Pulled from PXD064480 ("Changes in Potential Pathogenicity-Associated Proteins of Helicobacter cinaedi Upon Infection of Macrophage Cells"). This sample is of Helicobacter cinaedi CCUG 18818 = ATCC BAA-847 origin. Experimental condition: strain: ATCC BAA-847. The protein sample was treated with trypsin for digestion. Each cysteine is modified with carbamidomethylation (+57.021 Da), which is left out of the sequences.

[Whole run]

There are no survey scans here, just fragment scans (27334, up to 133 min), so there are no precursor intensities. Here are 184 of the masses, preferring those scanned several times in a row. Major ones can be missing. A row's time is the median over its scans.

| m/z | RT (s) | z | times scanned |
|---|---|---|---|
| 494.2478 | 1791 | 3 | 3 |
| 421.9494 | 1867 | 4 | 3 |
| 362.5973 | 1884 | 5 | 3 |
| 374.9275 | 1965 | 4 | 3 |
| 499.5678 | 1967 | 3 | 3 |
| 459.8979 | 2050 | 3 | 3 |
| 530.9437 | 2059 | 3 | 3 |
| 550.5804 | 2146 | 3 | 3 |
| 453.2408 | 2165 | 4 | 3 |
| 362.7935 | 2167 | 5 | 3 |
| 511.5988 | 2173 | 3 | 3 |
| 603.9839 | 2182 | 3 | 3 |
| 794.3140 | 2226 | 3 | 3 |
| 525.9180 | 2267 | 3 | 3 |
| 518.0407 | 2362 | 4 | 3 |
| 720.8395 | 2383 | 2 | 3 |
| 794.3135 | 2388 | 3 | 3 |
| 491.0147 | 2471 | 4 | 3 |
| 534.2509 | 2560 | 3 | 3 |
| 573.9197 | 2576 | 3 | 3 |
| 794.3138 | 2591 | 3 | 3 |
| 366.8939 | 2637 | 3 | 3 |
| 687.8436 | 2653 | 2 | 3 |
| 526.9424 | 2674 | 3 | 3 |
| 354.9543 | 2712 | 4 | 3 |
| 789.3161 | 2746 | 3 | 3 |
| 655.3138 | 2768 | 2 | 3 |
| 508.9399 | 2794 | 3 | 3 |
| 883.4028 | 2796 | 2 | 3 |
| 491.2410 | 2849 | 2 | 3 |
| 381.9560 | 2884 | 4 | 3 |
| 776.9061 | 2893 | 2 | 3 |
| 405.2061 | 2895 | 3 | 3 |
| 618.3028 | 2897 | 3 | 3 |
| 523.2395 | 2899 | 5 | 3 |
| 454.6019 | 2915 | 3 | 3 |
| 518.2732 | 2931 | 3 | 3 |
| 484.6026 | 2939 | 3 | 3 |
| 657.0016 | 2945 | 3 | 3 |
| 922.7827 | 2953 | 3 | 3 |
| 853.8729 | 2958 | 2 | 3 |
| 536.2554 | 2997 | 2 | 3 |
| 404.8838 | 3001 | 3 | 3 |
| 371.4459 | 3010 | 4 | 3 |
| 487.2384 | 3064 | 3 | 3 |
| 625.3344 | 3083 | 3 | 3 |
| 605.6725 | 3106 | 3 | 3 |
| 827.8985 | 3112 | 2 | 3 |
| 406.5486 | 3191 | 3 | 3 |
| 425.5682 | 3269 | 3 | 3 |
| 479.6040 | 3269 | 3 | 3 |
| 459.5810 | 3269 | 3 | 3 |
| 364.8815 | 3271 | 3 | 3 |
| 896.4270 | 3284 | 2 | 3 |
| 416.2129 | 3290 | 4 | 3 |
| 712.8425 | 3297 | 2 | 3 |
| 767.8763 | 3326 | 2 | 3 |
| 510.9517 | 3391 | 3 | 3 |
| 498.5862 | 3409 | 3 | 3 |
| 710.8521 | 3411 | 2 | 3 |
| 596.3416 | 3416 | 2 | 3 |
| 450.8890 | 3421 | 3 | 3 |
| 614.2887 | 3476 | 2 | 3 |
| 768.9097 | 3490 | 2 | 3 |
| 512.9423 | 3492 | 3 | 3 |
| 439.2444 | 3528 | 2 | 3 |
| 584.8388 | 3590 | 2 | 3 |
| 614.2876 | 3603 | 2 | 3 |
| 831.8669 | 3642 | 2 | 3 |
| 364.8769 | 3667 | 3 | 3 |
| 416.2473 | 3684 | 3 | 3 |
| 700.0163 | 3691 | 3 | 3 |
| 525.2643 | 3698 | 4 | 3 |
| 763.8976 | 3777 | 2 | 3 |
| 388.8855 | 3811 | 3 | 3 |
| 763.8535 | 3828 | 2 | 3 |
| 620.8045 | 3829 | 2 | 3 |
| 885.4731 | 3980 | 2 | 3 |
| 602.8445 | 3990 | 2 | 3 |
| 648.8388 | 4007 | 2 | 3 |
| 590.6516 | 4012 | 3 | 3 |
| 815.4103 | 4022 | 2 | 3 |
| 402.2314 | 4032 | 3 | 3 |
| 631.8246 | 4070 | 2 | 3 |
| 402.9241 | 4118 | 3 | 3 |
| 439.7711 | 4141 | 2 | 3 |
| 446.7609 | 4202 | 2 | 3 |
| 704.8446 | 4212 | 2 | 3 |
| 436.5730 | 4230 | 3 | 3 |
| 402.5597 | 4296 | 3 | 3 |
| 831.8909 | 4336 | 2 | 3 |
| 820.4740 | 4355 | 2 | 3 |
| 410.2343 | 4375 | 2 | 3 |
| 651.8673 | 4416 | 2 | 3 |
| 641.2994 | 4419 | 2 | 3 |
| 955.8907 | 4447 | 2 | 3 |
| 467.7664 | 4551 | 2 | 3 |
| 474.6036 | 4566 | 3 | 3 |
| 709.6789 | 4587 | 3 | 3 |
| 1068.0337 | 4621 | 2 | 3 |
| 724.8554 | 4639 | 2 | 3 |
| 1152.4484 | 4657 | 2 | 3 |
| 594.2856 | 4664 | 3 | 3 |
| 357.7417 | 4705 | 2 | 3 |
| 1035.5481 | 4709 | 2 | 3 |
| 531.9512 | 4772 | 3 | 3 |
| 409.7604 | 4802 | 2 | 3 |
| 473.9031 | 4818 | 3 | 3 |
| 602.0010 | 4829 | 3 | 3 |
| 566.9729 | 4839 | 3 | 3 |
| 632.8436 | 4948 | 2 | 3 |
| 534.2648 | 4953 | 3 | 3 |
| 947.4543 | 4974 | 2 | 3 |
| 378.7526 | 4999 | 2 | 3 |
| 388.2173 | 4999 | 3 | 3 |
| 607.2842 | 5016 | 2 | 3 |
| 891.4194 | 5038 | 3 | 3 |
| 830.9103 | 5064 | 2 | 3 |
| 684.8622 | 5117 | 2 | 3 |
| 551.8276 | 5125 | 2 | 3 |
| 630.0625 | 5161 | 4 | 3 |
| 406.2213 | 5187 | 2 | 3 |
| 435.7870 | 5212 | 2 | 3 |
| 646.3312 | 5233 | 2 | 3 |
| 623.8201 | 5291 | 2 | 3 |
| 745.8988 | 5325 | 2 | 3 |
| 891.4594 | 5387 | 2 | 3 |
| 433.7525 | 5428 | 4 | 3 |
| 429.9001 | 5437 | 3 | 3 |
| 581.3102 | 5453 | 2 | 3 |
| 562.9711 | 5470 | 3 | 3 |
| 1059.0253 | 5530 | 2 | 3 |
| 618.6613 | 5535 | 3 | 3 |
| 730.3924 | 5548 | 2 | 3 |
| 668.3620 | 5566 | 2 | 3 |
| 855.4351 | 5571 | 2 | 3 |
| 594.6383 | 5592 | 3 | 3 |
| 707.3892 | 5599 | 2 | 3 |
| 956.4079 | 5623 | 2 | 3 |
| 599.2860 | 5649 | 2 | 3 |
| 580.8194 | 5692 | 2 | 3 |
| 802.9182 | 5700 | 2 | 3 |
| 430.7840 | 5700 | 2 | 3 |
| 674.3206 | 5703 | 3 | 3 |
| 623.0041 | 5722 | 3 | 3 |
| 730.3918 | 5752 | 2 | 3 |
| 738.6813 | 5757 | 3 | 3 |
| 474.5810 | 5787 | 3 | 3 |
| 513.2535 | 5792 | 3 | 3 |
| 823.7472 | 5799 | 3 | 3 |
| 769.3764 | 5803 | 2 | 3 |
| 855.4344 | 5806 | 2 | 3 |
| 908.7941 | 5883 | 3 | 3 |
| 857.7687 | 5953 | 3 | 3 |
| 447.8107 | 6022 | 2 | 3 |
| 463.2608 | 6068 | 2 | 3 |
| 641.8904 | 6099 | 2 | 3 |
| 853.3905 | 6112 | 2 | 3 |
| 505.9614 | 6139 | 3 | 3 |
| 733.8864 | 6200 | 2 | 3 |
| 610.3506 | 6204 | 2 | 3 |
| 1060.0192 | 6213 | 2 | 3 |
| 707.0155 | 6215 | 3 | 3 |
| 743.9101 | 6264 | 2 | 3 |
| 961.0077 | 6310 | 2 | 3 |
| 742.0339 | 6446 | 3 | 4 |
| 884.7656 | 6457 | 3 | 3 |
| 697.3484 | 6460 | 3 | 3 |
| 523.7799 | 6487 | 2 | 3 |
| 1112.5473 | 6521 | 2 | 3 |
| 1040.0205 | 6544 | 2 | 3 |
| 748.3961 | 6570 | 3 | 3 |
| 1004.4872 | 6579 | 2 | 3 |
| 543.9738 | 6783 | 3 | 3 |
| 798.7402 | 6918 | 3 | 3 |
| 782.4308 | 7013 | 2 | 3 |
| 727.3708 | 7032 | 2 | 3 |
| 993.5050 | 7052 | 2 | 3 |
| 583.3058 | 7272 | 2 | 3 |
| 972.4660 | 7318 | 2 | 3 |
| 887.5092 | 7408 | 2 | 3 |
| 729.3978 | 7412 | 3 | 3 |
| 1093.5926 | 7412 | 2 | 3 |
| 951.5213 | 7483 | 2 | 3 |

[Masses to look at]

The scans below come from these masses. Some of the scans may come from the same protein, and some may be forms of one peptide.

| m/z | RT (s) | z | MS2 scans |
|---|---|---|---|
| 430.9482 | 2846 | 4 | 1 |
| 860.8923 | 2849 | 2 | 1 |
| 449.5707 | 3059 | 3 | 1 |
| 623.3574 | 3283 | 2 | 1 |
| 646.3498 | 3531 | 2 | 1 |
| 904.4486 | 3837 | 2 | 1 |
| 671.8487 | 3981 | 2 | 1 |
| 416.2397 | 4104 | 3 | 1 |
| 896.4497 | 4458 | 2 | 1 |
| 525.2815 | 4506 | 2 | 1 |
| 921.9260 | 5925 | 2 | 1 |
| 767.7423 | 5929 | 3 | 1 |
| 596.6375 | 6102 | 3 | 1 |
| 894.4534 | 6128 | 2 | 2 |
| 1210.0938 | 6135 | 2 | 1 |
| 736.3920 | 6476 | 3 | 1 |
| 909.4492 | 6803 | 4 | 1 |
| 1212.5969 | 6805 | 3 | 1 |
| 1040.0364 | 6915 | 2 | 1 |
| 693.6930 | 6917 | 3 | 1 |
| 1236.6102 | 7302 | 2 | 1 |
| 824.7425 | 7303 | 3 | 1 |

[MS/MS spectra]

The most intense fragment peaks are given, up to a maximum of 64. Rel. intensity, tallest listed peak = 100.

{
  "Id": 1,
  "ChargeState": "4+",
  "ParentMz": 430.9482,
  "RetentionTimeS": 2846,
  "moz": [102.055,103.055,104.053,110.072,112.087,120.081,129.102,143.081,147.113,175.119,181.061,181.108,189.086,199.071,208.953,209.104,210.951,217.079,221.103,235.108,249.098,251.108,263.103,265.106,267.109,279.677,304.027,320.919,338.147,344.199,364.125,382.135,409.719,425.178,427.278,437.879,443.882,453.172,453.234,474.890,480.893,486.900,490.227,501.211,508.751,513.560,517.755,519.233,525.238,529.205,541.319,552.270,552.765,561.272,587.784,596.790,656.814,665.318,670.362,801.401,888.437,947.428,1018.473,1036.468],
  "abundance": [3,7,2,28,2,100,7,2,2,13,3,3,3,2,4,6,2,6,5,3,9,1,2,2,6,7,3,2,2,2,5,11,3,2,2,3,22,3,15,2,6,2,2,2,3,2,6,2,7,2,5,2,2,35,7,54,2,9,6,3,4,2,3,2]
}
Matches:
- FDEHASESMENLRR 0.99
From: MotA/TolQ/ExbB proton channel domain-containing protein (HCBAA847_1200, A0AAI8MNA7)
Peak annotations: 175.119 y1 | 279.677 y4^2+ | 344.199 y5^2+ | 409.719 y6^2+ | 453.234 y7^2+ | 517.755 y8^2+ | 561.272 y9^2+ | 596.790 y10^2+ | 665.318 y11^2+ | 443.882 y11^3+ | 486.900 y12^3+ | 525.238 y13^3+ | 263.103 b2 | 529.205 b4 | 265.106 b4^2+ | 427.278 y3-17 | 541.319 y4-17 | 670.362 y5-17 | 801.401 y6-17 | 888.437 y7-17 | 508.751 y8-18^2+ | 552.270 y9-18^2+ | 587.784 y10-18^2+ | 235.108 a2 | 501.211 a4 | 181.108 int. HA-28 | 209.104 int. HA | 249.098 int. EH-18 | 267.109 int. EH | 338.147 int. EHA | 364.125 int. DEH-18 | 382.135 int. DEH | 425.178 int. EHAS | 453.172 int. DEHA | 102.055 E immonium | 104.053 M immonium | 110.072 H immonium | 112.087 R-17 immonium | 120.081 F immonium

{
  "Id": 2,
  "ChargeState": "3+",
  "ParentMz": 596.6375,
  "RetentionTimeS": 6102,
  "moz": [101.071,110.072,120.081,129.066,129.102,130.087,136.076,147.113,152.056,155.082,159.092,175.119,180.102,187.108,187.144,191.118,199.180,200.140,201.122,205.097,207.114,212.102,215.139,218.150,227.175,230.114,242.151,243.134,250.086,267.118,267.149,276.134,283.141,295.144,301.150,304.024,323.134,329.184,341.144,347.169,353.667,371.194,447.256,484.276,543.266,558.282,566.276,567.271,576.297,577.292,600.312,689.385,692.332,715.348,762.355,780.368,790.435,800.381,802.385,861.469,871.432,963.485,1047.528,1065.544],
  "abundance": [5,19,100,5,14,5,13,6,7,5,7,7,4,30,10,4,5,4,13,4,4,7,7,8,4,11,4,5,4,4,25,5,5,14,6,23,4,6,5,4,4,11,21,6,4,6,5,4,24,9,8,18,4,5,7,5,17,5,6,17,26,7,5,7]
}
Matches:
- FFAGATQGFATLETQAK 0.99
From: MotA/TolQ/ExbB proton channel domain-containing protein (HCBAA847_1200, A0AAI8MNA7)
Peak annotations: 147.113 y1 | 218.150 y2 | 447.256 y4 | 576.297 y5 | 689.385 y6 | 790.435 y7 | 861.469 y8 | 295.144 b2 | 780.368 b8 | 129.102 y1-18 | 130.087 y1-17 | 200.140 y2-18 | 201.122 y2-17 | 329.184 y3-17 | 558.282 y5-18 | 762.355 b8-18 | 267.149 a2 | 129.066 int. AG | 187.144 int. TL-28 | 205.097 int. GF | 212.102 int. TQ-18 | 215.139 int. TL | 230.114 int. TQ | 243.134 int. LE | 276.134 int. FAG | 283.141 int. ATQ-18 | 301.150 int. ATQ | 347.169 int. FAGA | 101.071 Q immonium | 120.081 F immonium

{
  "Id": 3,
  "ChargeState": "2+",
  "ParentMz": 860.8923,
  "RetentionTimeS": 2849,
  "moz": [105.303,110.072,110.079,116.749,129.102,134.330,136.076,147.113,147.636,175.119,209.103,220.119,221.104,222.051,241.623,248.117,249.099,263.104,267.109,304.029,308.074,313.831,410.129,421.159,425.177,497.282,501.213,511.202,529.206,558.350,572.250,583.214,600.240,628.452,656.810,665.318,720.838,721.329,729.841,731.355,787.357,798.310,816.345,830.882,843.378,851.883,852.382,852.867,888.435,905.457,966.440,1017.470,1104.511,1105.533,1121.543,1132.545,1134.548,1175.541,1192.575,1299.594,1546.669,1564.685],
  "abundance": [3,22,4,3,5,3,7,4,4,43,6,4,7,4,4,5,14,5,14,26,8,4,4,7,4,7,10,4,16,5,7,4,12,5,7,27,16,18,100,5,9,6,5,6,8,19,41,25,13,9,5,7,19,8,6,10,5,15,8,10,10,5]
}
The same neutral mass as scan 1, in a different charge state and at about the same time. Recurring here: scan 1's b2, b4, y1 and y11^2+.
Matches:
- FDEHASESMENLRR 0.99
From: MotA/TolQ/ExbB proton channel domain-containing protein (HCBAA847_1200, A0AAI8MNA7)
Peak annotations: 175.119 y1 | 558.350 y4 | 905.457 y7 | 1121.543 y9 | 1192.575 y10 | 665.318 y11^2+ | 729.841 y12^2+ | 787.357 y13^2+ | 263.104 b2 | 529.206 b4 | 600.240 b5 | 1546.669 b13 | 888.435 y7-17 | 1017.470 y8-17 | 1104.511 y9-17 | 1175.541 y10-17 | 656.810 y11-17^2+ | 720.838 y12-18^2+ | 721.329 y12-17^2+ | 511.202 b4-18 | 798.310 b7-18 | 501.213 a4 | 572.250 a5 | 851.883 precursor-18^2+ | 852.382 precursor-17^2+ | 209.103 int. HA | 249.099 int. EH-18 | 267.109 int. EH | 425.177 int. EHAS | 110.072 H immonium

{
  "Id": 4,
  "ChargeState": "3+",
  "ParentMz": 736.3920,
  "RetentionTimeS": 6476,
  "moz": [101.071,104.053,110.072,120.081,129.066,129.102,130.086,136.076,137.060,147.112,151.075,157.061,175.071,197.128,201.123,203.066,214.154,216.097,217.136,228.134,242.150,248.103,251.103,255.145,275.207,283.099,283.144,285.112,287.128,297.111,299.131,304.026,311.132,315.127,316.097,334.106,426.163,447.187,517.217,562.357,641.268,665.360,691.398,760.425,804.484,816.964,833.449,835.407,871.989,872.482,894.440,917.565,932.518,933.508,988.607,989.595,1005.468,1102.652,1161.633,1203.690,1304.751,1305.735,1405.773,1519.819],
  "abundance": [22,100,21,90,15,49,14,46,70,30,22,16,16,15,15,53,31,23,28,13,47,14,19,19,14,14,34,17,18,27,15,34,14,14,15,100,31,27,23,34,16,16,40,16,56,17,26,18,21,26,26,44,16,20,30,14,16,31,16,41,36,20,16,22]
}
Matches:
- SDMLQINTTTNALLESSLKK 0.99
From: MotA/TolQ/ExbB proton channel domain-containing protein (HCBAA847_1200, A0AAI8MNA7)
Peak annotations: 147.112 y1 | 275.207 y2 | 562.357 y5 | 691.398 y6 | 804.484 y7 | 917.565 y8 | 988.607 y9 | 1102.652 y10 | 1203.690 y11 | 1304.751 y12 | 1405.773 y13 | 1519.819 y14 | 760.425 y14^2+ | 816.964 y15^2+ | 203.066 b2 | 334.106 b3 | 447.187 b4 | 129.102 y1-18 | 130.086 y1-17 | 871.989 y16-18^2+ | 872.482 y16-17^2+ | 316.097 b3-18 | 175.071 a2 | 201.123 int. SL | 214.154 int. LQ-28 | 216.097 int. NT | 228.134 int. IN | 242.150 int. LQ | 101.071 Q immonium | 104.053 M immonium

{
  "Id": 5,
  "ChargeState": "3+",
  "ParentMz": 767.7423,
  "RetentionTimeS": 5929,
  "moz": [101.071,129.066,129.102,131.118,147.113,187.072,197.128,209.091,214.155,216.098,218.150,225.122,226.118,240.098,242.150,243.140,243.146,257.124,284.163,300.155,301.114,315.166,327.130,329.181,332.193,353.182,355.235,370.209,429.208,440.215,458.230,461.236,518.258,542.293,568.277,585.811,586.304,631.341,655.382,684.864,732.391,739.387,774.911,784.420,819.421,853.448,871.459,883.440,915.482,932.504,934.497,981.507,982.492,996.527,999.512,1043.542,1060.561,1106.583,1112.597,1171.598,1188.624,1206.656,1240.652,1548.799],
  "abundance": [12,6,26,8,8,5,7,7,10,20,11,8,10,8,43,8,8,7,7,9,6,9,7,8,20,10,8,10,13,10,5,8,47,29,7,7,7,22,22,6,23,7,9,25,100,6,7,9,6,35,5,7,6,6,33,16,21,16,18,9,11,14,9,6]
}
Matches:
- NKGEILESQLQQISTLGENAK with an M+1 precursor 0.99
From: MotA/TolQ/ExbB proton channel domain-containing protein (HCBAA847_1200, A0AAI8MNA7)
Peak annotations: 147.113 y1 | 218.150 y2 | 332.193 y3 | 461.236 y4 | 518.258 y5 | 631.341 y6 | 732.391 y7 | 819.421 y8 | 932.504 y9 | 1060.561 y10 | 1188.624 y11 | 243.146 b2 | 429.208 b4 | 542.293 b5 | 655.382 b6 | 784.420 b7 | 871.459 b8 | 999.512 b9 | 1112.597 b10 | 1240.652 b11 | 684.864 b12^2+ | 129.102 y1-18 | 315.166 y3-17 | 915.482 y9-17 | 1043.542 y10-17 | 1171.598 y11-17 | 585.811 y11-18^2+ | 586.304 y11-17^2+ | 226.118 b2-17 | 853.448 b8-18 | 981.507 b9-18 | 982.492 b9-17 | 187.072 int. GE | 214.155 int. QL-28 | 216.098 int. SQ | 242.150 int. QL | 257.124 int. QQ | 300.155 int. GEI | 301.114 int. GEN | 329.181 int. SQL | 370.209 int. QLQ | 101.071 Q immonium

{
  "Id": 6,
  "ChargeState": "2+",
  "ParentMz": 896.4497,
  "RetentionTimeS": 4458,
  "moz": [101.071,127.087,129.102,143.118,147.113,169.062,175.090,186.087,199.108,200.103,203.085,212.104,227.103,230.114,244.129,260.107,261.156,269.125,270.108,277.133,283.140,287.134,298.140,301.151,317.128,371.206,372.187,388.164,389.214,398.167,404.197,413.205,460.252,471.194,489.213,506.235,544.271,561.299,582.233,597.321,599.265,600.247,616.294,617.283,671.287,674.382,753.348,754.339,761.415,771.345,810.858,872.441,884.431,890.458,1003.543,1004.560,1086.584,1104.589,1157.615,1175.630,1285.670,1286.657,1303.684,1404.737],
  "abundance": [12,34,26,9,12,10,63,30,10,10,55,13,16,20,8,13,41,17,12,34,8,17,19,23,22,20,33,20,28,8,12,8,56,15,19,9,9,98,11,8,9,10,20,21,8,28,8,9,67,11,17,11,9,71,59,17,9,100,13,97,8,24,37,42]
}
Matches:
- AMGQTQATLESITAQNK 0.99
From: MotA/TolQ/ExbB proton channel domain-containing protein (HCBAA847_1200, A0AAI8MNA7)
Peak annotations: 147.113 y1 | 261.156 y2 | 389.214 y3 | 460.252 y4 | 561.299 y5 | 674.382 y6 | 761.415 y7 | 890.458 y8 | 1003.543 y9 | 1104.589 y10 | 1175.630 y11 | 1303.684 y12 | 1404.737 y13 | 203.085 b2 | 260.107 b3 | 388.164 b4 | 489.213 b5 | 129.102 y1-18 | 244.129 y2-17 | 371.206 y3-18 | 372.187 y3-17 | 544.271 y5-17 | 872.441 y8-18 | 1086.584 y10-18 | 1157.615 y11-18 | 1285.670 y12-18 | 1286.657 y12-17 | 599.265 b6-18 | 600.247 b6-17 | 671.287 b7-17 | 771.345 b8-18 | 884.431 b9-18 | 175.090 a2 | 186.087 int. GQ | 200.103 int. QA | 212.104 int. QT-18 | 230.114 int. QT | 269.125 int. GQT-18 | 283.140 int. TQA-18 | 287.134 int. GQT | 301.151 int. TQA | 317.128 int. MGQ | 101.071 Q immonium

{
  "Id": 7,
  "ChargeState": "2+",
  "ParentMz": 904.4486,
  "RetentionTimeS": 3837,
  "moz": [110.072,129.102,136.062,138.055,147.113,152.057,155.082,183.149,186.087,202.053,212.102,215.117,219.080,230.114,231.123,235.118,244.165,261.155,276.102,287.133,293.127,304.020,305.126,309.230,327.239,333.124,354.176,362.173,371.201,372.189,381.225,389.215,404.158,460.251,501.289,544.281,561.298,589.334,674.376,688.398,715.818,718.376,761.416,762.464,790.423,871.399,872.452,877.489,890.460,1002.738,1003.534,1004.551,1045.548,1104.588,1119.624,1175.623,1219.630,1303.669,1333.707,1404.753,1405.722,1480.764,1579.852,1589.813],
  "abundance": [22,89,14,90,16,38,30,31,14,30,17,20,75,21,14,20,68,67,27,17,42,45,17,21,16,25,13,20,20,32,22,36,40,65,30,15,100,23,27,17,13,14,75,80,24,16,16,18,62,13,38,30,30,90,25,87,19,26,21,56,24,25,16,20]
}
Relative to scan 6, this peptide measures about 16.00 Da heavier. Shared peaks include scan 6's y4, y5, y6, y7, y8, y9, y10 and y11. Shifted by that mass: that scan's b2 to 219.080, b3 to 276.102, b4 to 404.158.
Matches:
- AM[+15.9949]GQTQATLESITAQNK 0.99
From: MotA/TolQ/ExbB proton channel domain-containing protein (HCBAA847_1200, A0AAI8MNA7)
Peak annotations: 147.113 y1 | 261.155 y2 | 389.215 y3 | 460.251 y4 | 561.298 y5 | 674.376 y6 | 761.416 y7 | 890.460 y8 | 1003.534 y9 | 1104.588 y10 | 1175.623 y11 | 1589.813 y15 | 219.080 b2 | 276.102 b3 | 404.158 b4 | 129.102 y1-18 | 371.201 y3-18 | 372.189 y3-17 | 872.452 y8-18 | 155.082 b2-64 | 212.102 b3-64 | 186.087 int. GQ | 230.114 int. QT | 287.133 int. GQT | 333.124 int. M[+15.9949]GQ

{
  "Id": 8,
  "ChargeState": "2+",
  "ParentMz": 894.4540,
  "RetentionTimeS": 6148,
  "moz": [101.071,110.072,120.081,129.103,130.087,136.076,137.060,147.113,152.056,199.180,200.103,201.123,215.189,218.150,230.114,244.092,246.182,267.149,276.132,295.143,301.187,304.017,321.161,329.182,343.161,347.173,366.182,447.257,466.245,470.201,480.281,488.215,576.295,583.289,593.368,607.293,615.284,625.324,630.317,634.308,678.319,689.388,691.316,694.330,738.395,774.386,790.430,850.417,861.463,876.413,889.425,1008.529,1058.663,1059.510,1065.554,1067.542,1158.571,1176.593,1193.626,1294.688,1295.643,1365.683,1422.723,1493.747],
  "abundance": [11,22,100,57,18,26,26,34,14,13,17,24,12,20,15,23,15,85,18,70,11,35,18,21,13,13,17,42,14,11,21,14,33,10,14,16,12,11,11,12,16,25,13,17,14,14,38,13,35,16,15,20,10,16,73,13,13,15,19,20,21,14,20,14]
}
Same neutral mass as scan 2, at another charge. Shared peaks include that scan's b2, y1, y2, y4, y5, y6, y7 and y8.
Matches:
- FFAGATQGFATLETQAK 0.99
From: MotA/TolQ/ExbB proton channel domain-containing protein (HCBAA847_1200, A0AAI8MNA7)
Peak annotations: 147.113 y1 | 218.150 y2 | 447.257 y4 | 576.295 y5 | 689.388 y6 | 790.430 y7 | 861.463 y8 | 1008.529 y9 | 1065.554 y10 | 1193.626 y11 | 1294.688 y12 | 1365.683 y13 | 1422.723 y14 | 1493.747 y15 | 295.143 b2 | 366.182 b3 | 129.103 y1-18 | 130.087 y1-17 | 201.123 y2-17 | 329.182 y3-17 | 1176.593 y11-17 | 267.149 a2 | 200.103 int. QA | 230.114 int. TQ | 276.132 int. FAG | 347.173 int. FAGA | 101.071 Q immonium | 120.081 F immonium

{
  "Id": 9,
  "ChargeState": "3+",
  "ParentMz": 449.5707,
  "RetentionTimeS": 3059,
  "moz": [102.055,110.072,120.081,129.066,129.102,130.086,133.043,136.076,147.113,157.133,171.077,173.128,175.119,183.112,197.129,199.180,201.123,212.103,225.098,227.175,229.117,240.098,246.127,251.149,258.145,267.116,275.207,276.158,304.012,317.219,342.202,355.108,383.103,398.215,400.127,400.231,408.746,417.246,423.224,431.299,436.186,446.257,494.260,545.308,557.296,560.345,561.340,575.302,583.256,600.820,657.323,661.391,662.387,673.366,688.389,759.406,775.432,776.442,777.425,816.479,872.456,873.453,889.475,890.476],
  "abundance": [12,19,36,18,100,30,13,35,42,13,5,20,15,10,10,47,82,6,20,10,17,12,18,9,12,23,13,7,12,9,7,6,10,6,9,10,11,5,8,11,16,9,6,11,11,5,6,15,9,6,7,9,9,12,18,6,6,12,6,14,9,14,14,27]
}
Matches:
- EQCIKLEEGIK 0.99
From: MotA/TolQ/ExbB proton channel domain-containing protein (HCBAA847_1200, A0AAI8MNA7)
Peak annotations: 147.113 y1 | 317.219 y3 | 446.257 y4 | 575.302 y5 | 688.389 y6 | 816.479 y7 | 408.746 y7^2+ | 545.308 y9^2+ | 129.102 y1-18 | 130.086 y1-17 | 557.296 y5-18 | 400.231 y7-17^2+ | 600.820 y10-17^2+ | 240.098 b2-18 | 400.127 b3-18 | 102.055 a1 | 133.043 C(cam) immonium
Probably co-isolated: LLDINNTEGVKK, 3+, precursor 448.59. Ions: 227.175 b2 | 275.207 y2 | 342.202 b3 | 431.299 y4 | 560.345 y5 | 661.391 y6 | 775.432 y7 | 889.475 y8

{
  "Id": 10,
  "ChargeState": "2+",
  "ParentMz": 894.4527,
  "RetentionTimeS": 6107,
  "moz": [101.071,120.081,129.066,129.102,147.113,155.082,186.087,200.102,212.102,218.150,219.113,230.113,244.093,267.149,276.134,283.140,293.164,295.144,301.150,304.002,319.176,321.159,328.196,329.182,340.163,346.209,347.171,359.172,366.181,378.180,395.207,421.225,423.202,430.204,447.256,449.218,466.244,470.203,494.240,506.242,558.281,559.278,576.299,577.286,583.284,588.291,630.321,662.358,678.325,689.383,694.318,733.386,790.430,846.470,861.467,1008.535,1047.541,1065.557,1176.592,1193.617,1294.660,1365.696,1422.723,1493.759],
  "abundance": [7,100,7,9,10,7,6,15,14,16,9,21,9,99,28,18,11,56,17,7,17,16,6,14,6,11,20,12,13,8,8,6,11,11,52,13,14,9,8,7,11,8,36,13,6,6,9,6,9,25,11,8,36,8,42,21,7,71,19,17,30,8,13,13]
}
The same neutral mass as scan 2, in a different charge state and at about the same time. The peaks in common include scan 2's b2, y1, y2, y4, y5, y6, y7 and y8.
Matches:
- FFAGATQGFATLETQAK 0.99
From: MotA/TolQ/ExbB proton channel domain-containing protein (HCBAA847_1200, A0AAI8MNA7)
Peak annotations: 147.113 y1 | 218.150 y2 | 346.209 y3 | 447.256 y4 | 576.299 y5 | 689.383 y6 | 790.430 y7 | 861.467 y8 | 1008.535 y9 | 1065.557 y10 | 1193.617 y11 | 1294.660 y12 | 1365.696 y13 | 1422.723 y14 | 1493.759 y15 | 295.144 b2 | 366.181 b3 | 423.202 b4 | 494.240 b5 | 129.102 y1-18 | 328.196 y3-18 | 329.182 y3-17 | 559.278 y5-17 | 1047.541 y10-18 | 1176.592 y11-17 | 267.149 a2 | 395.207 a4 | 466.244 a5 | 129.066 int. AG | 186.087 int. QG | 200.102 int. QA | 212.102 int. TQ-18 | 219.113 int. FA | 230.113 int. TQ | 276.134 int. FAG | 283.140 int. ATQ-18 | 301.150 int. ATQ | 347.171 int. FAGA | 101.071 Q immonium | 120.081 F immonium

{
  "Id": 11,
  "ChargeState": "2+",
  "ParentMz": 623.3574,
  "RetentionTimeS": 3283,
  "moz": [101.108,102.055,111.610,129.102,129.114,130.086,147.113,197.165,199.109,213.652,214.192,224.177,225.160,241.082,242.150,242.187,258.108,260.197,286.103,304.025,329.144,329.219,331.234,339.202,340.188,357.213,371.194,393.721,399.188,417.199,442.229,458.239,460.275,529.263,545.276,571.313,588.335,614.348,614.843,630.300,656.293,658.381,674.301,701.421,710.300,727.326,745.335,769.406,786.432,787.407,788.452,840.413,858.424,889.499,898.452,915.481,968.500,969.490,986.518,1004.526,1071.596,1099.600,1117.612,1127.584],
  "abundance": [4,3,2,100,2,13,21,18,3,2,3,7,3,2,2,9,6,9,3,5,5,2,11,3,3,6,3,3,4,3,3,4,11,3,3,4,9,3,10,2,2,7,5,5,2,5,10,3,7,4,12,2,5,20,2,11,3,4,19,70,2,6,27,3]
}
Matches:
- KIDTSLQEAIK 0.99
From: MotA/TolQ/ExbB proton channel domain-containing protein (HCBAA847_1200, A0AAI8MNA7)
Peak annotations: 147.113 y1 | 260.197 y2 | 331.234 y3 | 460.275 y4 | 588.335 y5 | 701.421 y6 | 788.452 y7 | 889.499 y8 | 1004.526 y9 | 1117.612 y10 | 242.187 b2 | 357.213 b3 | 658.381 b6 | 786.432 b7 | 393.721 b7^2+ | 915.481 b8 | 458.239 b8^2+ | 986.518 b9 | 1099.600 b10 | 129.102 y1-18 | 130.086 y1-17 | 571.313 y5-17 | 224.177 b2-18 | 225.160 b2-17 | 339.202 b3-18 | 340.188 b3-17 | 769.406 b7-17 | 898.452 b8-17 | 968.500 b9-18 | 969.490 b9-17 | 101.108 a1 | 214.192 a2 | 329.219 a3 | 614.348 precursor-18^2+ | 614.843 precursor-17^2+ | 242.150 int. LQ | 258.108 int. QE | 329.144 int. QEA | 371.194 int. LQE | 417.199 int. IDTS | 442.229 int. LQEA | 102.055 E immonium

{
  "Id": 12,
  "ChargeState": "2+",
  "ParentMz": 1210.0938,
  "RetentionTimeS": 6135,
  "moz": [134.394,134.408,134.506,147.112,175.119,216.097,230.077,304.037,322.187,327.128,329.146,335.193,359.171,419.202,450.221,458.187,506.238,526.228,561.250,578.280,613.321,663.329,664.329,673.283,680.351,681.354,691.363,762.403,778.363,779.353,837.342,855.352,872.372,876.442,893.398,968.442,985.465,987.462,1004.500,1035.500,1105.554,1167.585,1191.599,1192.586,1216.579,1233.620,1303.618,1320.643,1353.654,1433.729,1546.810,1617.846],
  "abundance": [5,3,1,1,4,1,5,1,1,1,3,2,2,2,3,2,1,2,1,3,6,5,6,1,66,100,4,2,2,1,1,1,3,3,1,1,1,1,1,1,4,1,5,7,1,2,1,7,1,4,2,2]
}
Matches:
- DNVEQSQALLSQTQNALQDSTK with an M+1 precursor 0.99
From: MotA/TolQ/ExbB proton channel domain-containing protein (HCBAA847_1200, A0AAI8MNA7)
Peak annotations: 147.112 y1 | 335.193 y3 | 450.221 y4 | 578.280 y5 | 691.363 y6 | 762.403 y7 | 876.442 y8 | 1004.500 y9 | 1105.554 y10 | 1233.620 y11 | 1320.643 y12 | 1433.729 y13 | 1546.810 y14 | 1617.846 y15 | 230.077 b2 | 329.146 b3 | 458.187 b4 | 673.283 b6 | 872.372 b8 | 985.465 b9 | 561.250 y5-17 | 987.462 y9-17 | 1216.579 y11-17 | 1303.618 y12-17 | 855.352 b8-17 | 968.442 b9-17

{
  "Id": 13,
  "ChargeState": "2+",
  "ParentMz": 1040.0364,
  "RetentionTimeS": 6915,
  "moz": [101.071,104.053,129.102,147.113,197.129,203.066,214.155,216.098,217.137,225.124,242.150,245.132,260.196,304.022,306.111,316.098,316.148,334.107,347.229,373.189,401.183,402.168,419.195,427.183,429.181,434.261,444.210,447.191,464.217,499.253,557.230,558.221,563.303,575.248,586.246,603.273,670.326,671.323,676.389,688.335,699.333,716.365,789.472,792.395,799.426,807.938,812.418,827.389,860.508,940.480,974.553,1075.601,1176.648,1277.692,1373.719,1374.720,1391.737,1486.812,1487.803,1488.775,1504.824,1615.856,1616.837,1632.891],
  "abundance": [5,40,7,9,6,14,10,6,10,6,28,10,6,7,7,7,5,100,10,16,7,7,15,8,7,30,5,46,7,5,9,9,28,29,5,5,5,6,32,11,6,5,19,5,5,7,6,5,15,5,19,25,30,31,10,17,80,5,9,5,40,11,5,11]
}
Against scan 4, this peptide measures about 128.10 Da lighter. Recurring here: that scan's b2, b3, b4 and y1. Shifted by that mass: that scan's y5 to 434.261 (y4 here), y6 to 563.303 (y5 here), y7 to 676.389 (y6 here), y8 to 789.472 (y7 here), y9 to 860.508 (y8 here).
Matches:
- SDMLQINTTTNALLESSLK 0.99
From: MotA/TolQ/ExbB proton channel domain-containing protein (HCBAA847_1200, A0AAI8MNA7)
Peak annotations: 147.113 y1 | 260.196 y2 | 347.229 y3 | 434.261 y4 | 563.303 y5 | 676.389 y6 | 789.472 y7 | 860.508 y8 | 974.553 y9 | 1075.601 y10 | 1176.648 y11 | 1277.692 y12 | 1391.737 y13 | 1504.824 y14 | 1632.891 y15 | 203.066 b2 | 334.107 b3 | 447.191 b4 | 575.248 b5 | 688.335 b6 | 129.102 y1-18 | 1373.719 y13-18 | 1374.720 y13-17 | 1486.812 y14-18 | 1487.803 y14-17 | 1615.856 y15-17 | 807.938 y15-18^2+ | 316.098 b3-18 | 429.181 b4-18 | 558.221 b5-17 | 670.326 b6-18 | 306.111 a3 | 419.195 a4 | 214.155 int. LQ-28 | 216.098 int. NT | 217.137 int. ML-28 | 242.150 int. LQ | 245.132 int. ML | 373.189 int. MLQ | 101.071 Q immonium | 104.053 M immonium

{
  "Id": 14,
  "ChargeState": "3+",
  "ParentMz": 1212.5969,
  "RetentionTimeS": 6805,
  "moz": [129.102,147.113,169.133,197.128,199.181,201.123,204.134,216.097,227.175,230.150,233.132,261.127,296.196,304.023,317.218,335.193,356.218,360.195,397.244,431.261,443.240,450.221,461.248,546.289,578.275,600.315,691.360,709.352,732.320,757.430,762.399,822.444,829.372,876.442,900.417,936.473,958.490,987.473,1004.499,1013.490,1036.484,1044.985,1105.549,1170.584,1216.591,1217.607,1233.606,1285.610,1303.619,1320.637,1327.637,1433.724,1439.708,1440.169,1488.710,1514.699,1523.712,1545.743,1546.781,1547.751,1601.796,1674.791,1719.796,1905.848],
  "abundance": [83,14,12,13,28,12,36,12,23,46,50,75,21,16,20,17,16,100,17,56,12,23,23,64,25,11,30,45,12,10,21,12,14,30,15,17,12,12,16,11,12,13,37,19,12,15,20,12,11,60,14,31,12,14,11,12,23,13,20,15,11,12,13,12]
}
Matches:
- LLEWQNNYRDNVEQSQALLSQTQNALQDSTK with an M+1 precursor 0.99
From: MotA/TolQ/ExbB proton channel domain-containing protein (HCBAA847_1200, A0AAI8MNA7)
Peak annotations: 147.113 y1 | 335.193 y3 | 450.221 y4 | 578.275 y5 | 691.360 y6 | 762.399 y7 | 876.442 y8 | 1004.499 y9 | 1105.549 y10 | 1233.606 y11 | 1320.637 y12 | 1433.724 y13 | 227.175 b2 | 356.218 b3 | 1217.607 b9 | 1545.743 b12 | 1674.791 b13 | 1044.985 b17^2+ | 129.102 y1-18 | 230.150 y2-18 | 987.473 y9-17 | 1303.619 y12-17 | 1036.484 b17-17^2+ | 199.181 a2

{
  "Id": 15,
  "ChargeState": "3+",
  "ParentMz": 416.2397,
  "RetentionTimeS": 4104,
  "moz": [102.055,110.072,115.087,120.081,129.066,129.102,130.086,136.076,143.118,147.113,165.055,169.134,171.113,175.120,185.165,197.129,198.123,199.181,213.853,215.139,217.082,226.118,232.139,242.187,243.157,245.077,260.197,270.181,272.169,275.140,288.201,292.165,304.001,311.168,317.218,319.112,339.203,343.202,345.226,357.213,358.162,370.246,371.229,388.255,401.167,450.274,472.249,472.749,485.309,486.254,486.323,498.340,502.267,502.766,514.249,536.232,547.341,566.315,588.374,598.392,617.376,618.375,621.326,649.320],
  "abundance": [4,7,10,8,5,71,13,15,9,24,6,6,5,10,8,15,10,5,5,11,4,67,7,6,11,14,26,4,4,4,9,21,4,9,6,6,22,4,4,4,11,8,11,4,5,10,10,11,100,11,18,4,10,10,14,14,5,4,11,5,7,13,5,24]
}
Matches:
- KIDTSLQEAIK with an M+1 precursor 0.40
From: MotA/TolQ/ExbB proton channel domain-containing protein (HCBAA847_1200, A0AAI8MNA7), if the peptide is right
Peak annotations: 147.113 y1 | 260.197 y2 | 502.766 y9^2+ | 242.187 b2 | 357.213 b3 | 129.102 y1-18 | 130.086 y1-17 | 339.203 b3-18 | 102.055 E immonium

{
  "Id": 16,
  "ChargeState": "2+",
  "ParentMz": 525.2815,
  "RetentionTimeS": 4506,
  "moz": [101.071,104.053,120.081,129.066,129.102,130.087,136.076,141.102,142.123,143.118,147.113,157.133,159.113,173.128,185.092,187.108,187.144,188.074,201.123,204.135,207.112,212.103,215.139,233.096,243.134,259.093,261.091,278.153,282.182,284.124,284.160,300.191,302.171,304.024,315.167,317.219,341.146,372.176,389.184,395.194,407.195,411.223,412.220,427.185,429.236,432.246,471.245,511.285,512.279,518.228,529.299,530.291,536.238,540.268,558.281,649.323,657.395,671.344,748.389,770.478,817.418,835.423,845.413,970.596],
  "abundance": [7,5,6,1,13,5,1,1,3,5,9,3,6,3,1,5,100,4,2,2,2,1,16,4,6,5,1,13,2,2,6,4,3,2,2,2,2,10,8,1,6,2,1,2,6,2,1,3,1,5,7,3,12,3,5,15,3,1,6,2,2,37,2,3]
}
Matches:
- TLSVIEEMK 0.99
From: MotA/TolQ/ExbB proton channel domain-containing protein (HCBAA847_1200, A0AAI8MNA7)
Peak annotations: 147.113 y1 | 278.153 y2 | 407.195 y3 | 536.238 y4 | 649.323 y5 | 748.389 y6 | 835.423 y7 | 215.139 b2 | 302.171 b3 | 129.102 y1-18 | 130.087 y1-17 | 389.184 y3-18 | 518.228 y4-18 | 817.418 y7-18 | 284.160 b3-18 | 187.144 a2 | 159.113 int. SV-28 | 173.128 int. LS-28 | 187.108 int. SV | 201.123 int. LS | 243.134 int. IE | 259.093 int. EE | 282.182 int. LSV-18 | 300.191 int. LSV | 372.176 int. IEE | 429.236 int. SVIE | 471.245 int. VIEE | 104.053 M immonium
Probably co-isolated: MEQTLSIIKPDAVK, 3+, precursor 524.96. Ions: 261.091 b2 | 317.219 y3 | 432.246 y4 | 529.299 y5 | 657.395 y6 | 770.478 y7 | 970.596 y9

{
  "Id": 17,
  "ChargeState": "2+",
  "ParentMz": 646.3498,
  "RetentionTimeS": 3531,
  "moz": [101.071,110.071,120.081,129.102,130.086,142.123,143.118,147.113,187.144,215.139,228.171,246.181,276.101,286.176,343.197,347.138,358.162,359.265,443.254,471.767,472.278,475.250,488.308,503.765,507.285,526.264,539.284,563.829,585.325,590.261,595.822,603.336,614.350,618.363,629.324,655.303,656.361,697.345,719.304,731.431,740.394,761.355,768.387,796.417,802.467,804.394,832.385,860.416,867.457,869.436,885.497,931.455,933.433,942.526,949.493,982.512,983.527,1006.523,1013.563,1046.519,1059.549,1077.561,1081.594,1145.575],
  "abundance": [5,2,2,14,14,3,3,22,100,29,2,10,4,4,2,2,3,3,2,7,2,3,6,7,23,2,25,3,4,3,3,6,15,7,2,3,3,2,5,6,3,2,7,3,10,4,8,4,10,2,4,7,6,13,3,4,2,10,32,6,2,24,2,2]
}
Matches: no reliable match

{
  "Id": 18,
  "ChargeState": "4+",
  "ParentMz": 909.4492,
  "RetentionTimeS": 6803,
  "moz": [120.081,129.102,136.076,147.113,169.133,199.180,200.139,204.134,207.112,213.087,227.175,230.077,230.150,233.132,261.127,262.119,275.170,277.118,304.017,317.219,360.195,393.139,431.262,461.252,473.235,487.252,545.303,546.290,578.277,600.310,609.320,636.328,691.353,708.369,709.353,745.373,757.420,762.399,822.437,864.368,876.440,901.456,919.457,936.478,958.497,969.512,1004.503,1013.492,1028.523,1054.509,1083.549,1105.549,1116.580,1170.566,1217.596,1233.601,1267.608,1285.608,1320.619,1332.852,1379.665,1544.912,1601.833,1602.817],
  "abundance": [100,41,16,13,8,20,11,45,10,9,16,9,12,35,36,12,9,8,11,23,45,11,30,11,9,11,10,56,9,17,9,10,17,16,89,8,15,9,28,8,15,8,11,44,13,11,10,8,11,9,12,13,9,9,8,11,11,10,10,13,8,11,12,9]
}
Matches:
- LLEWQNNYRDNVEQSQALLSQTQNALQDSTK 0.90
From: MotA/TolQ/ExbB proton channel domain-containing protein (HCBAA847_1200, A0AAI8MNA7)
Peak annotations: 147.113 y1 | 578.277 y5 | 691.353 y6 | 762.399 y7 | 876.440 y8 | 1004.503 y9 | 1105.549 y10 | 1233.601 y11 | 1320.619 y12 | 227.175 b2 | 1217.596 b9 | 129.102 y1-18 | 230.150 y2-18 | 745.373 y7-17 | 708.369 y13-18^2+ | 600.310 b9-18^2+ | 199.180 a2 | 136.076 Y immonium

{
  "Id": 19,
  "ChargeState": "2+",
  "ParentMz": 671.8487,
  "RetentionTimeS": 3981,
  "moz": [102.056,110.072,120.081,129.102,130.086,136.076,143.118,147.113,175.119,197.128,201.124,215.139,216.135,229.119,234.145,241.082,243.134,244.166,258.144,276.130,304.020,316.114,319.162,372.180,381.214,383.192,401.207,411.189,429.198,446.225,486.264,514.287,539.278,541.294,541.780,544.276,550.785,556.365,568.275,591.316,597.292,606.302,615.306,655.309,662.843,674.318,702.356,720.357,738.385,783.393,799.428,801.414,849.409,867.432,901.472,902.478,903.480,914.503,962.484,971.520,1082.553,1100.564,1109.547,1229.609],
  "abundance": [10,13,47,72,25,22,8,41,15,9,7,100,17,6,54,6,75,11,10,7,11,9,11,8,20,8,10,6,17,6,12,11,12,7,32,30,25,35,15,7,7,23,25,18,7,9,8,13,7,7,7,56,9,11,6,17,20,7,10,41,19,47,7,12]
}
Matches:
- LEEGIKEYFSK 0.99
From: MotA/TolQ/ExbB proton channel domain-containing protein (HCBAA847_1200, A0AAI8MNA7)
Peak annotations: 147.113 y1 | 234.145 y2 | 381.214 y3 | 544.276 y4 | 801.414 y6 | 401.207 y6^2+ | 914.503 y7 | 971.520 y8 | 486.264 y8^2+ | 1100.564 y9 | 550.785 y9^2+ | 1229.609 y10 | 615.306 y10^2+ | 243.134 b2 | 372.180 b3 | 429.198 b4 | 799.428 b7 | 962.484 b8 | 1109.547 b9 | 129.102 y1-18 | 130.086 y1-17 | 216.135 y2-18 | 655.309 y5-18 | 1082.553 y9-18 | 541.780 y9-18^2+ | 606.302 y10-18^2+ | 411.189 b4-18 | 215.139 a2 | 662.843 precursor-18^2+ | 258.144 int. KE | 316.114 int. EEG | 568.275 int. KEYF | 102.056 E immonium | 120.081 F immonium | 136.076 Y immonium

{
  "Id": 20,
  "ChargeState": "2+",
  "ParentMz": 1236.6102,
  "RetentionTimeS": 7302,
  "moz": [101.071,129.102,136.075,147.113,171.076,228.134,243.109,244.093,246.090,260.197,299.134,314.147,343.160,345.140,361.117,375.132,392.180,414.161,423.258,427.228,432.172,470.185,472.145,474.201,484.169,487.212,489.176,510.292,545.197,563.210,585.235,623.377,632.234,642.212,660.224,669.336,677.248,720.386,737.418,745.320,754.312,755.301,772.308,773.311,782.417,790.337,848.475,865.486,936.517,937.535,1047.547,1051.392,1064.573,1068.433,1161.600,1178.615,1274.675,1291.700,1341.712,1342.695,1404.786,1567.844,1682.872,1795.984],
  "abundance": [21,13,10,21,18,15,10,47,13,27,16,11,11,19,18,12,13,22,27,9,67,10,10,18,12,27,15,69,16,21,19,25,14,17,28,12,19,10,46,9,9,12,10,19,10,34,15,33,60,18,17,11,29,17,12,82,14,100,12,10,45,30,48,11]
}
Matches:
- STQDMNIDYILNQAQNLSYLK 0.99
From: MotA/TolQ/ExbB proton channel domain-containing protein (HCBAA847_1200, A0AAI8MNA7)
Peak annotations: 147.113 y1 | 260.197 y2 | 423.258 y3 | 510.292 y4 | 623.377 y5 | 737.418 y6 | 865.486 y7 | 936.517 y8 | 1064.573 y9 | 1178.615 y10 | 1291.700 y11 | 1404.786 y12 | 1567.844 y13 | 1682.872 y14 | 432.172 b4 | 563.210 b5 | 677.248 b6 | 790.337 b7 | 1068.433 b9 | 129.102 y1-18 | 720.386 y6-17 | 1047.547 y9-17 | 1161.600 y10-17 | 1274.675 y11-17 | 171.076 b2-18 | 299.134 b3-18 | 414.161 b4-18 | 545.197 b5-18 | 660.224 b6-17 | 773.311 b7-17 | 1051.392 b9-17 | 228.134 int. NI | 243.109 int. NQ | 244.093 int. QD | 246.090 int. MN | 314.147 int. NQA | 343.160 int. NID | 345.140 int. TQD | 361.117 int. DMN | 375.132 int. QDM | 392.180 int. IDY | 427.228 int. LNQA | 474.201 int. DMNI | 489.176 int. QDMN | 101.071 Q immonium | 136.075 Y immonium

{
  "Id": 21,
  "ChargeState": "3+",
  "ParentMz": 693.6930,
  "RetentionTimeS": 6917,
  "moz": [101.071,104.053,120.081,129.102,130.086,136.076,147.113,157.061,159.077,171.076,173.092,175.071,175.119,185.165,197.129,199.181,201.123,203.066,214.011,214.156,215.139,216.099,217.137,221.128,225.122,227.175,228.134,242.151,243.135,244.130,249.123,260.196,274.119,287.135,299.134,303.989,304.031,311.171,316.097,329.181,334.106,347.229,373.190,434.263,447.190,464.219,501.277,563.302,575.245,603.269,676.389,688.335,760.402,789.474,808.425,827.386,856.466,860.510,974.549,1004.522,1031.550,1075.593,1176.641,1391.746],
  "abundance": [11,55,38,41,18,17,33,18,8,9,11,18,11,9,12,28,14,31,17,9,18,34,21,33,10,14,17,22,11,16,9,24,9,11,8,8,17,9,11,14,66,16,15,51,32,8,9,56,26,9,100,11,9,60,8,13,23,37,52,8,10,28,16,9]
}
The same neutral mass as scan 13, at another charge and at about the same time. Shared peaks include that scan's y5, y6, y7, y8, y9, y10, y11 and y13.
Matches:
- SDMLQINTTTNALLESSLK 0.99
From: MotA/TolQ/ExbB proton channel domain-containing protein (HCBAA847_1200, A0AAI8MNA7)
Peak annotations: 147.113 y1 | 260.196 y2 | 347.229 y3 | 434.263 y4 | 563.302 y5 | 676.389 y6 | 789.474 y7 | 860.510 y8 | 974.549 y9 | 1075.593 y10 | 1176.641 y11 | 1391.746 y13 | 203.066 b2 | 334.106 b3 | 447.190 b4 | 575.245 b5 | 688.335 b6 | 129.102 y1-18 | 130.086 y1-17 | 808.425 y15-17^2+ | 316.097 b3-18 | 175.071 a2 | 199.181 int. LL-28 | 201.123 int. SL | 214.156 int. LQ-28 | 215.139 int. LE-28 | 216.099 int. NT | 225.122 int. LE-18 | 227.175 int. LL | 228.134 int. IN | 242.151 int. LQ | 243.135 int. LE | 287.135 int. TNA | 311.171 int. INT-18 | 329.181 int. INT | 373.190 int. MLQ | 101.071 Q immonium | 104.053 M immonium

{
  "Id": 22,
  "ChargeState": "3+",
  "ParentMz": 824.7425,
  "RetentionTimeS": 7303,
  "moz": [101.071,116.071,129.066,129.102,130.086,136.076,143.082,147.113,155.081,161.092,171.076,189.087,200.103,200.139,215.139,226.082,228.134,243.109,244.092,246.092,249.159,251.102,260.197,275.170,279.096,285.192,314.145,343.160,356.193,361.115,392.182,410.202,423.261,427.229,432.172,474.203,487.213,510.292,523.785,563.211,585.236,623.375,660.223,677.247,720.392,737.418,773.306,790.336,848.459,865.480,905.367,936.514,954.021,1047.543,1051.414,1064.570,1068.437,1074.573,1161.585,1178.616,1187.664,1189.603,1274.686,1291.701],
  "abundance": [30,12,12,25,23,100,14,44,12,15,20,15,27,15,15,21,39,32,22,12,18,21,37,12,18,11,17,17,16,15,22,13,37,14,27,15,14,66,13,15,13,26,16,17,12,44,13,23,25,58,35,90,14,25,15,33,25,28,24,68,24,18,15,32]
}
The same neutral mass as scan 20, at another charge and at about the same time. Shared peaks include that scan's y4, y5, y6, y7, y8, y9, y10 and y11.
Matches:
- STQDMNIDYILNQAQNLSYLK 0.99
From: MotA/TolQ/ExbB proton channel domain-containing protein (HCBAA847_1200, A0AAI8MNA7)
Peak annotations: 147.113 y1 | 260.197 y2 | 423.261 y3 | 510.292 y4 | 623.375 y5 | 737.418 y6 | 865.480 y7 | 936.514 y8 | 1064.570 y9 | 1178.616 y10 | 1291.701 y11 | 189.087 b2 | 432.172 b4 | 563.211 b5 | 790.336 b7 | 905.367 b8 | 1068.437 b9 | 129.102 y1-18 | 130.086 y1-17 | 720.392 y6-17 | 1047.543 y9-17 | 523.785 y9-18^2+ | 1161.585 y10-17 | 171.076 b2-18 | 660.223 b6-17 | 773.306 b7-17 | 161.092 a2 | 200.103 int. QA | 200.139 int. NI-28 | 228.134 int. NI | 243.109 int. NQ | 244.092 int. QD | 246.092 int. MN | 251.102 int. SY | 279.096 int. DY | 314.145 int. NQA | 343.160 int. NID | 356.193 int. LNQ | 361.115 int. DMN | 392.182 int. IDY | 427.229 int. LNQA | 474.203 int. DMNI | 101.071 Q immonium | 136.076 Y immonium

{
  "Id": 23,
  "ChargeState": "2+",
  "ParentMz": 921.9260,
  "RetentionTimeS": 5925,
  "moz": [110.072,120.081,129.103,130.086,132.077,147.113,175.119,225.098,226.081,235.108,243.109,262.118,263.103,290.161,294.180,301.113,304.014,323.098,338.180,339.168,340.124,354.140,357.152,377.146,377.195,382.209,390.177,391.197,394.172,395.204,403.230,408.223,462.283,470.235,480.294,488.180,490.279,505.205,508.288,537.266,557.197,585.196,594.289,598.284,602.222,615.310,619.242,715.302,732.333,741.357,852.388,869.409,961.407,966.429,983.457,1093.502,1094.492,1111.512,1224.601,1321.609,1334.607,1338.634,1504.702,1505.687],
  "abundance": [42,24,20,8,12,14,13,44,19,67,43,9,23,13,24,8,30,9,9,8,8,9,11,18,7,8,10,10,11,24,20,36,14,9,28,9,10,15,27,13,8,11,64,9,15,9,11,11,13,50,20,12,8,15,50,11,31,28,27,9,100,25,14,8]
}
Matches:
- DFNQNLQNQFGENFK 0.99
From: MotA/TolQ/ExbB proton channel domain-containing protein (HCBAA847_1200, A0AAI8MNA7)
Peak annotations: 147.113 y1 | 294.180 y2 | 408.223 y3 | 537.266 y4 | 594.289 y5 | 741.357 y6 | 869.409 y7 | 983.457 y8 | 1111.512 y9 | 1224.601 y10 | 1338.634 y11 | 263.103 b2 | 377.146 b3 | 505.205 b4 | 619.242 b5 | 732.333 b6 | 129.103 y1-18 | 130.086 y1-17 | 391.197 y3-17 | 852.388 y7-17 | 966.429 y8-17 | 1093.502 y9-18 | 1094.492 y9-17 | 1321.609 y11-17 | 488.180 b4-17 | 602.222 b5-17 | 715.302 b6-17 | 235.108 a2 | 243.109 int. NQ | 262.118 int. FN | 301.113 int. GEN | 357.152 int. NQN | 390.177 int. FNQ | 470.235 int. NQNL | 120.081 F immonium

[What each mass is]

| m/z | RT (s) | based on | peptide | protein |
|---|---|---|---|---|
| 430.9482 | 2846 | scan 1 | FDEHASESMENLRR | MotA/TolQ/ExbB proton channel domain-containing protein (A0AAI8MNA7) |
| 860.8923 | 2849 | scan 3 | FDEHASESMENLRR | MotA/TolQ/ExbB proton channel domain-containing protein (A0AAI8MNA7) |
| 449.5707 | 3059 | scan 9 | EQCIKLEEGIK | MotA/TolQ/ExbB proton channel domain-containing protein (A0AAI8MNA7) |
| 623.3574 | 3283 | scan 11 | KIDTSLQEAIK | MotA/TolQ/ExbB proton channel domain-containing protein (A0AAI8MNA7) |
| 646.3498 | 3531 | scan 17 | unlabelled | - |
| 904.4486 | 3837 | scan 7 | AM[+15.9949]GQTQATLESITAQNK | MotA/TolQ/ExbB proton channel domain-containing protein (A0AAI8MNA7) |
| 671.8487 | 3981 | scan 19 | LEEGIKEYFSK | MotA/TolQ/ExbB proton channel domain-containing protein (A0AAI8MNA7) |
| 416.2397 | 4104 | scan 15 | KIDTSLQEAIK with an M+1 precursor (only a guess) | MotA/TolQ/ExbB proton channel domain-containing protein (A0AAI8MNA7), if the peptide is right |
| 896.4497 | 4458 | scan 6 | AMGQTQATLESITAQNK | MotA/TolQ/ExbB proton channel domain-containing protein (A0AAI8MNA7) |
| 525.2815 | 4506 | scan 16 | TLSVIEEMK | MotA/TolQ/ExbB proton channel domain-containing protein (A0AAI8MNA7) |
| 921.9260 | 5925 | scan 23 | DFNQNLQNQFGENFK | MotA/TolQ/ExbB proton channel domain-containing protein (A0AAI8MNA7) |
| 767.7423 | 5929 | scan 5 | NKGEILESQLQQISTLGENAK with an M+1 precursor | MotA/TolQ/ExbB proton channel domain-containing protein (A0AAI8MNA7) |
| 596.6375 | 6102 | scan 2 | FFAGATQGFATLETQAK | MotA/TolQ/ExbB proton channel domain-containing protein (A0AAI8MNA7) |
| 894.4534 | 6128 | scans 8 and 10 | FFAGATQGFATLETQAK | MotA/TolQ/ExbB proton channel domain-containing protein (A0AAI8MNA7) |
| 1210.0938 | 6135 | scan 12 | DNVEQSQALLSQTQNALQDSTK with an M+1 precursor | MotA/TolQ/ExbB proton channel domain-containing protein (A0AAI8MNA7) |
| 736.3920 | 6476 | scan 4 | SDMLQINTTTNALLESSLKK | MotA/TolQ/ExbB proton channel domain-containing protein (A0AAI8MNA7) |
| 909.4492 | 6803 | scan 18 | LLEWQNNYRDNVEQSQALLSQTQNALQDSTK | MotA/TolQ/ExbB proton channel domain-containing protein (A0AAI8MNA7) |
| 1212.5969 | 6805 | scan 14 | LLEWQNNYRDNVEQSQALLSQTQNALQDSTK with an M+1 precursor | MotA/TolQ/ExbB proton channel domain-containing protein (A0AAI8MNA7) |
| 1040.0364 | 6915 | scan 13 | SDMLQINTTTNALLESSLK | MotA/TolQ/ExbB proton channel domain-containing protein (A0AAI8MNA7) |
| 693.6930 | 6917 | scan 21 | SDMLQINTTTNALLESSLK | MotA/TolQ/ExbB proton channel domain-containing protein (A0AAI8MNA7) |
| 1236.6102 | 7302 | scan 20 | STQDMNIDYILNQAQNLSYLK | MotA/TolQ/ExbB proton channel domain-containing protein (A0AAI8MNA7) |
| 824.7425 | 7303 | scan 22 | STQDMNIDYILNQAQNLSYLK | MotA/TolQ/ExbB proton channel domain-containing protein (A0AAI8MNA7) |

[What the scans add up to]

- Scans 1, 2, 3, 4, 5, 6, 7, 8, 9, 10, 11, 12, 13, 14, 16, 18, 19, 20, 21, 22 and 23: 14 peptides of MotA/TolQ/ExbB proton channel domain-containing protein (HCBAA847_1200, A0AAI8MNA7). These scans cover residues 102-122, 142-171, 191-205, 214-261, 270-299 and 308-354 of its 644 residues. Scan 15 may belong here too.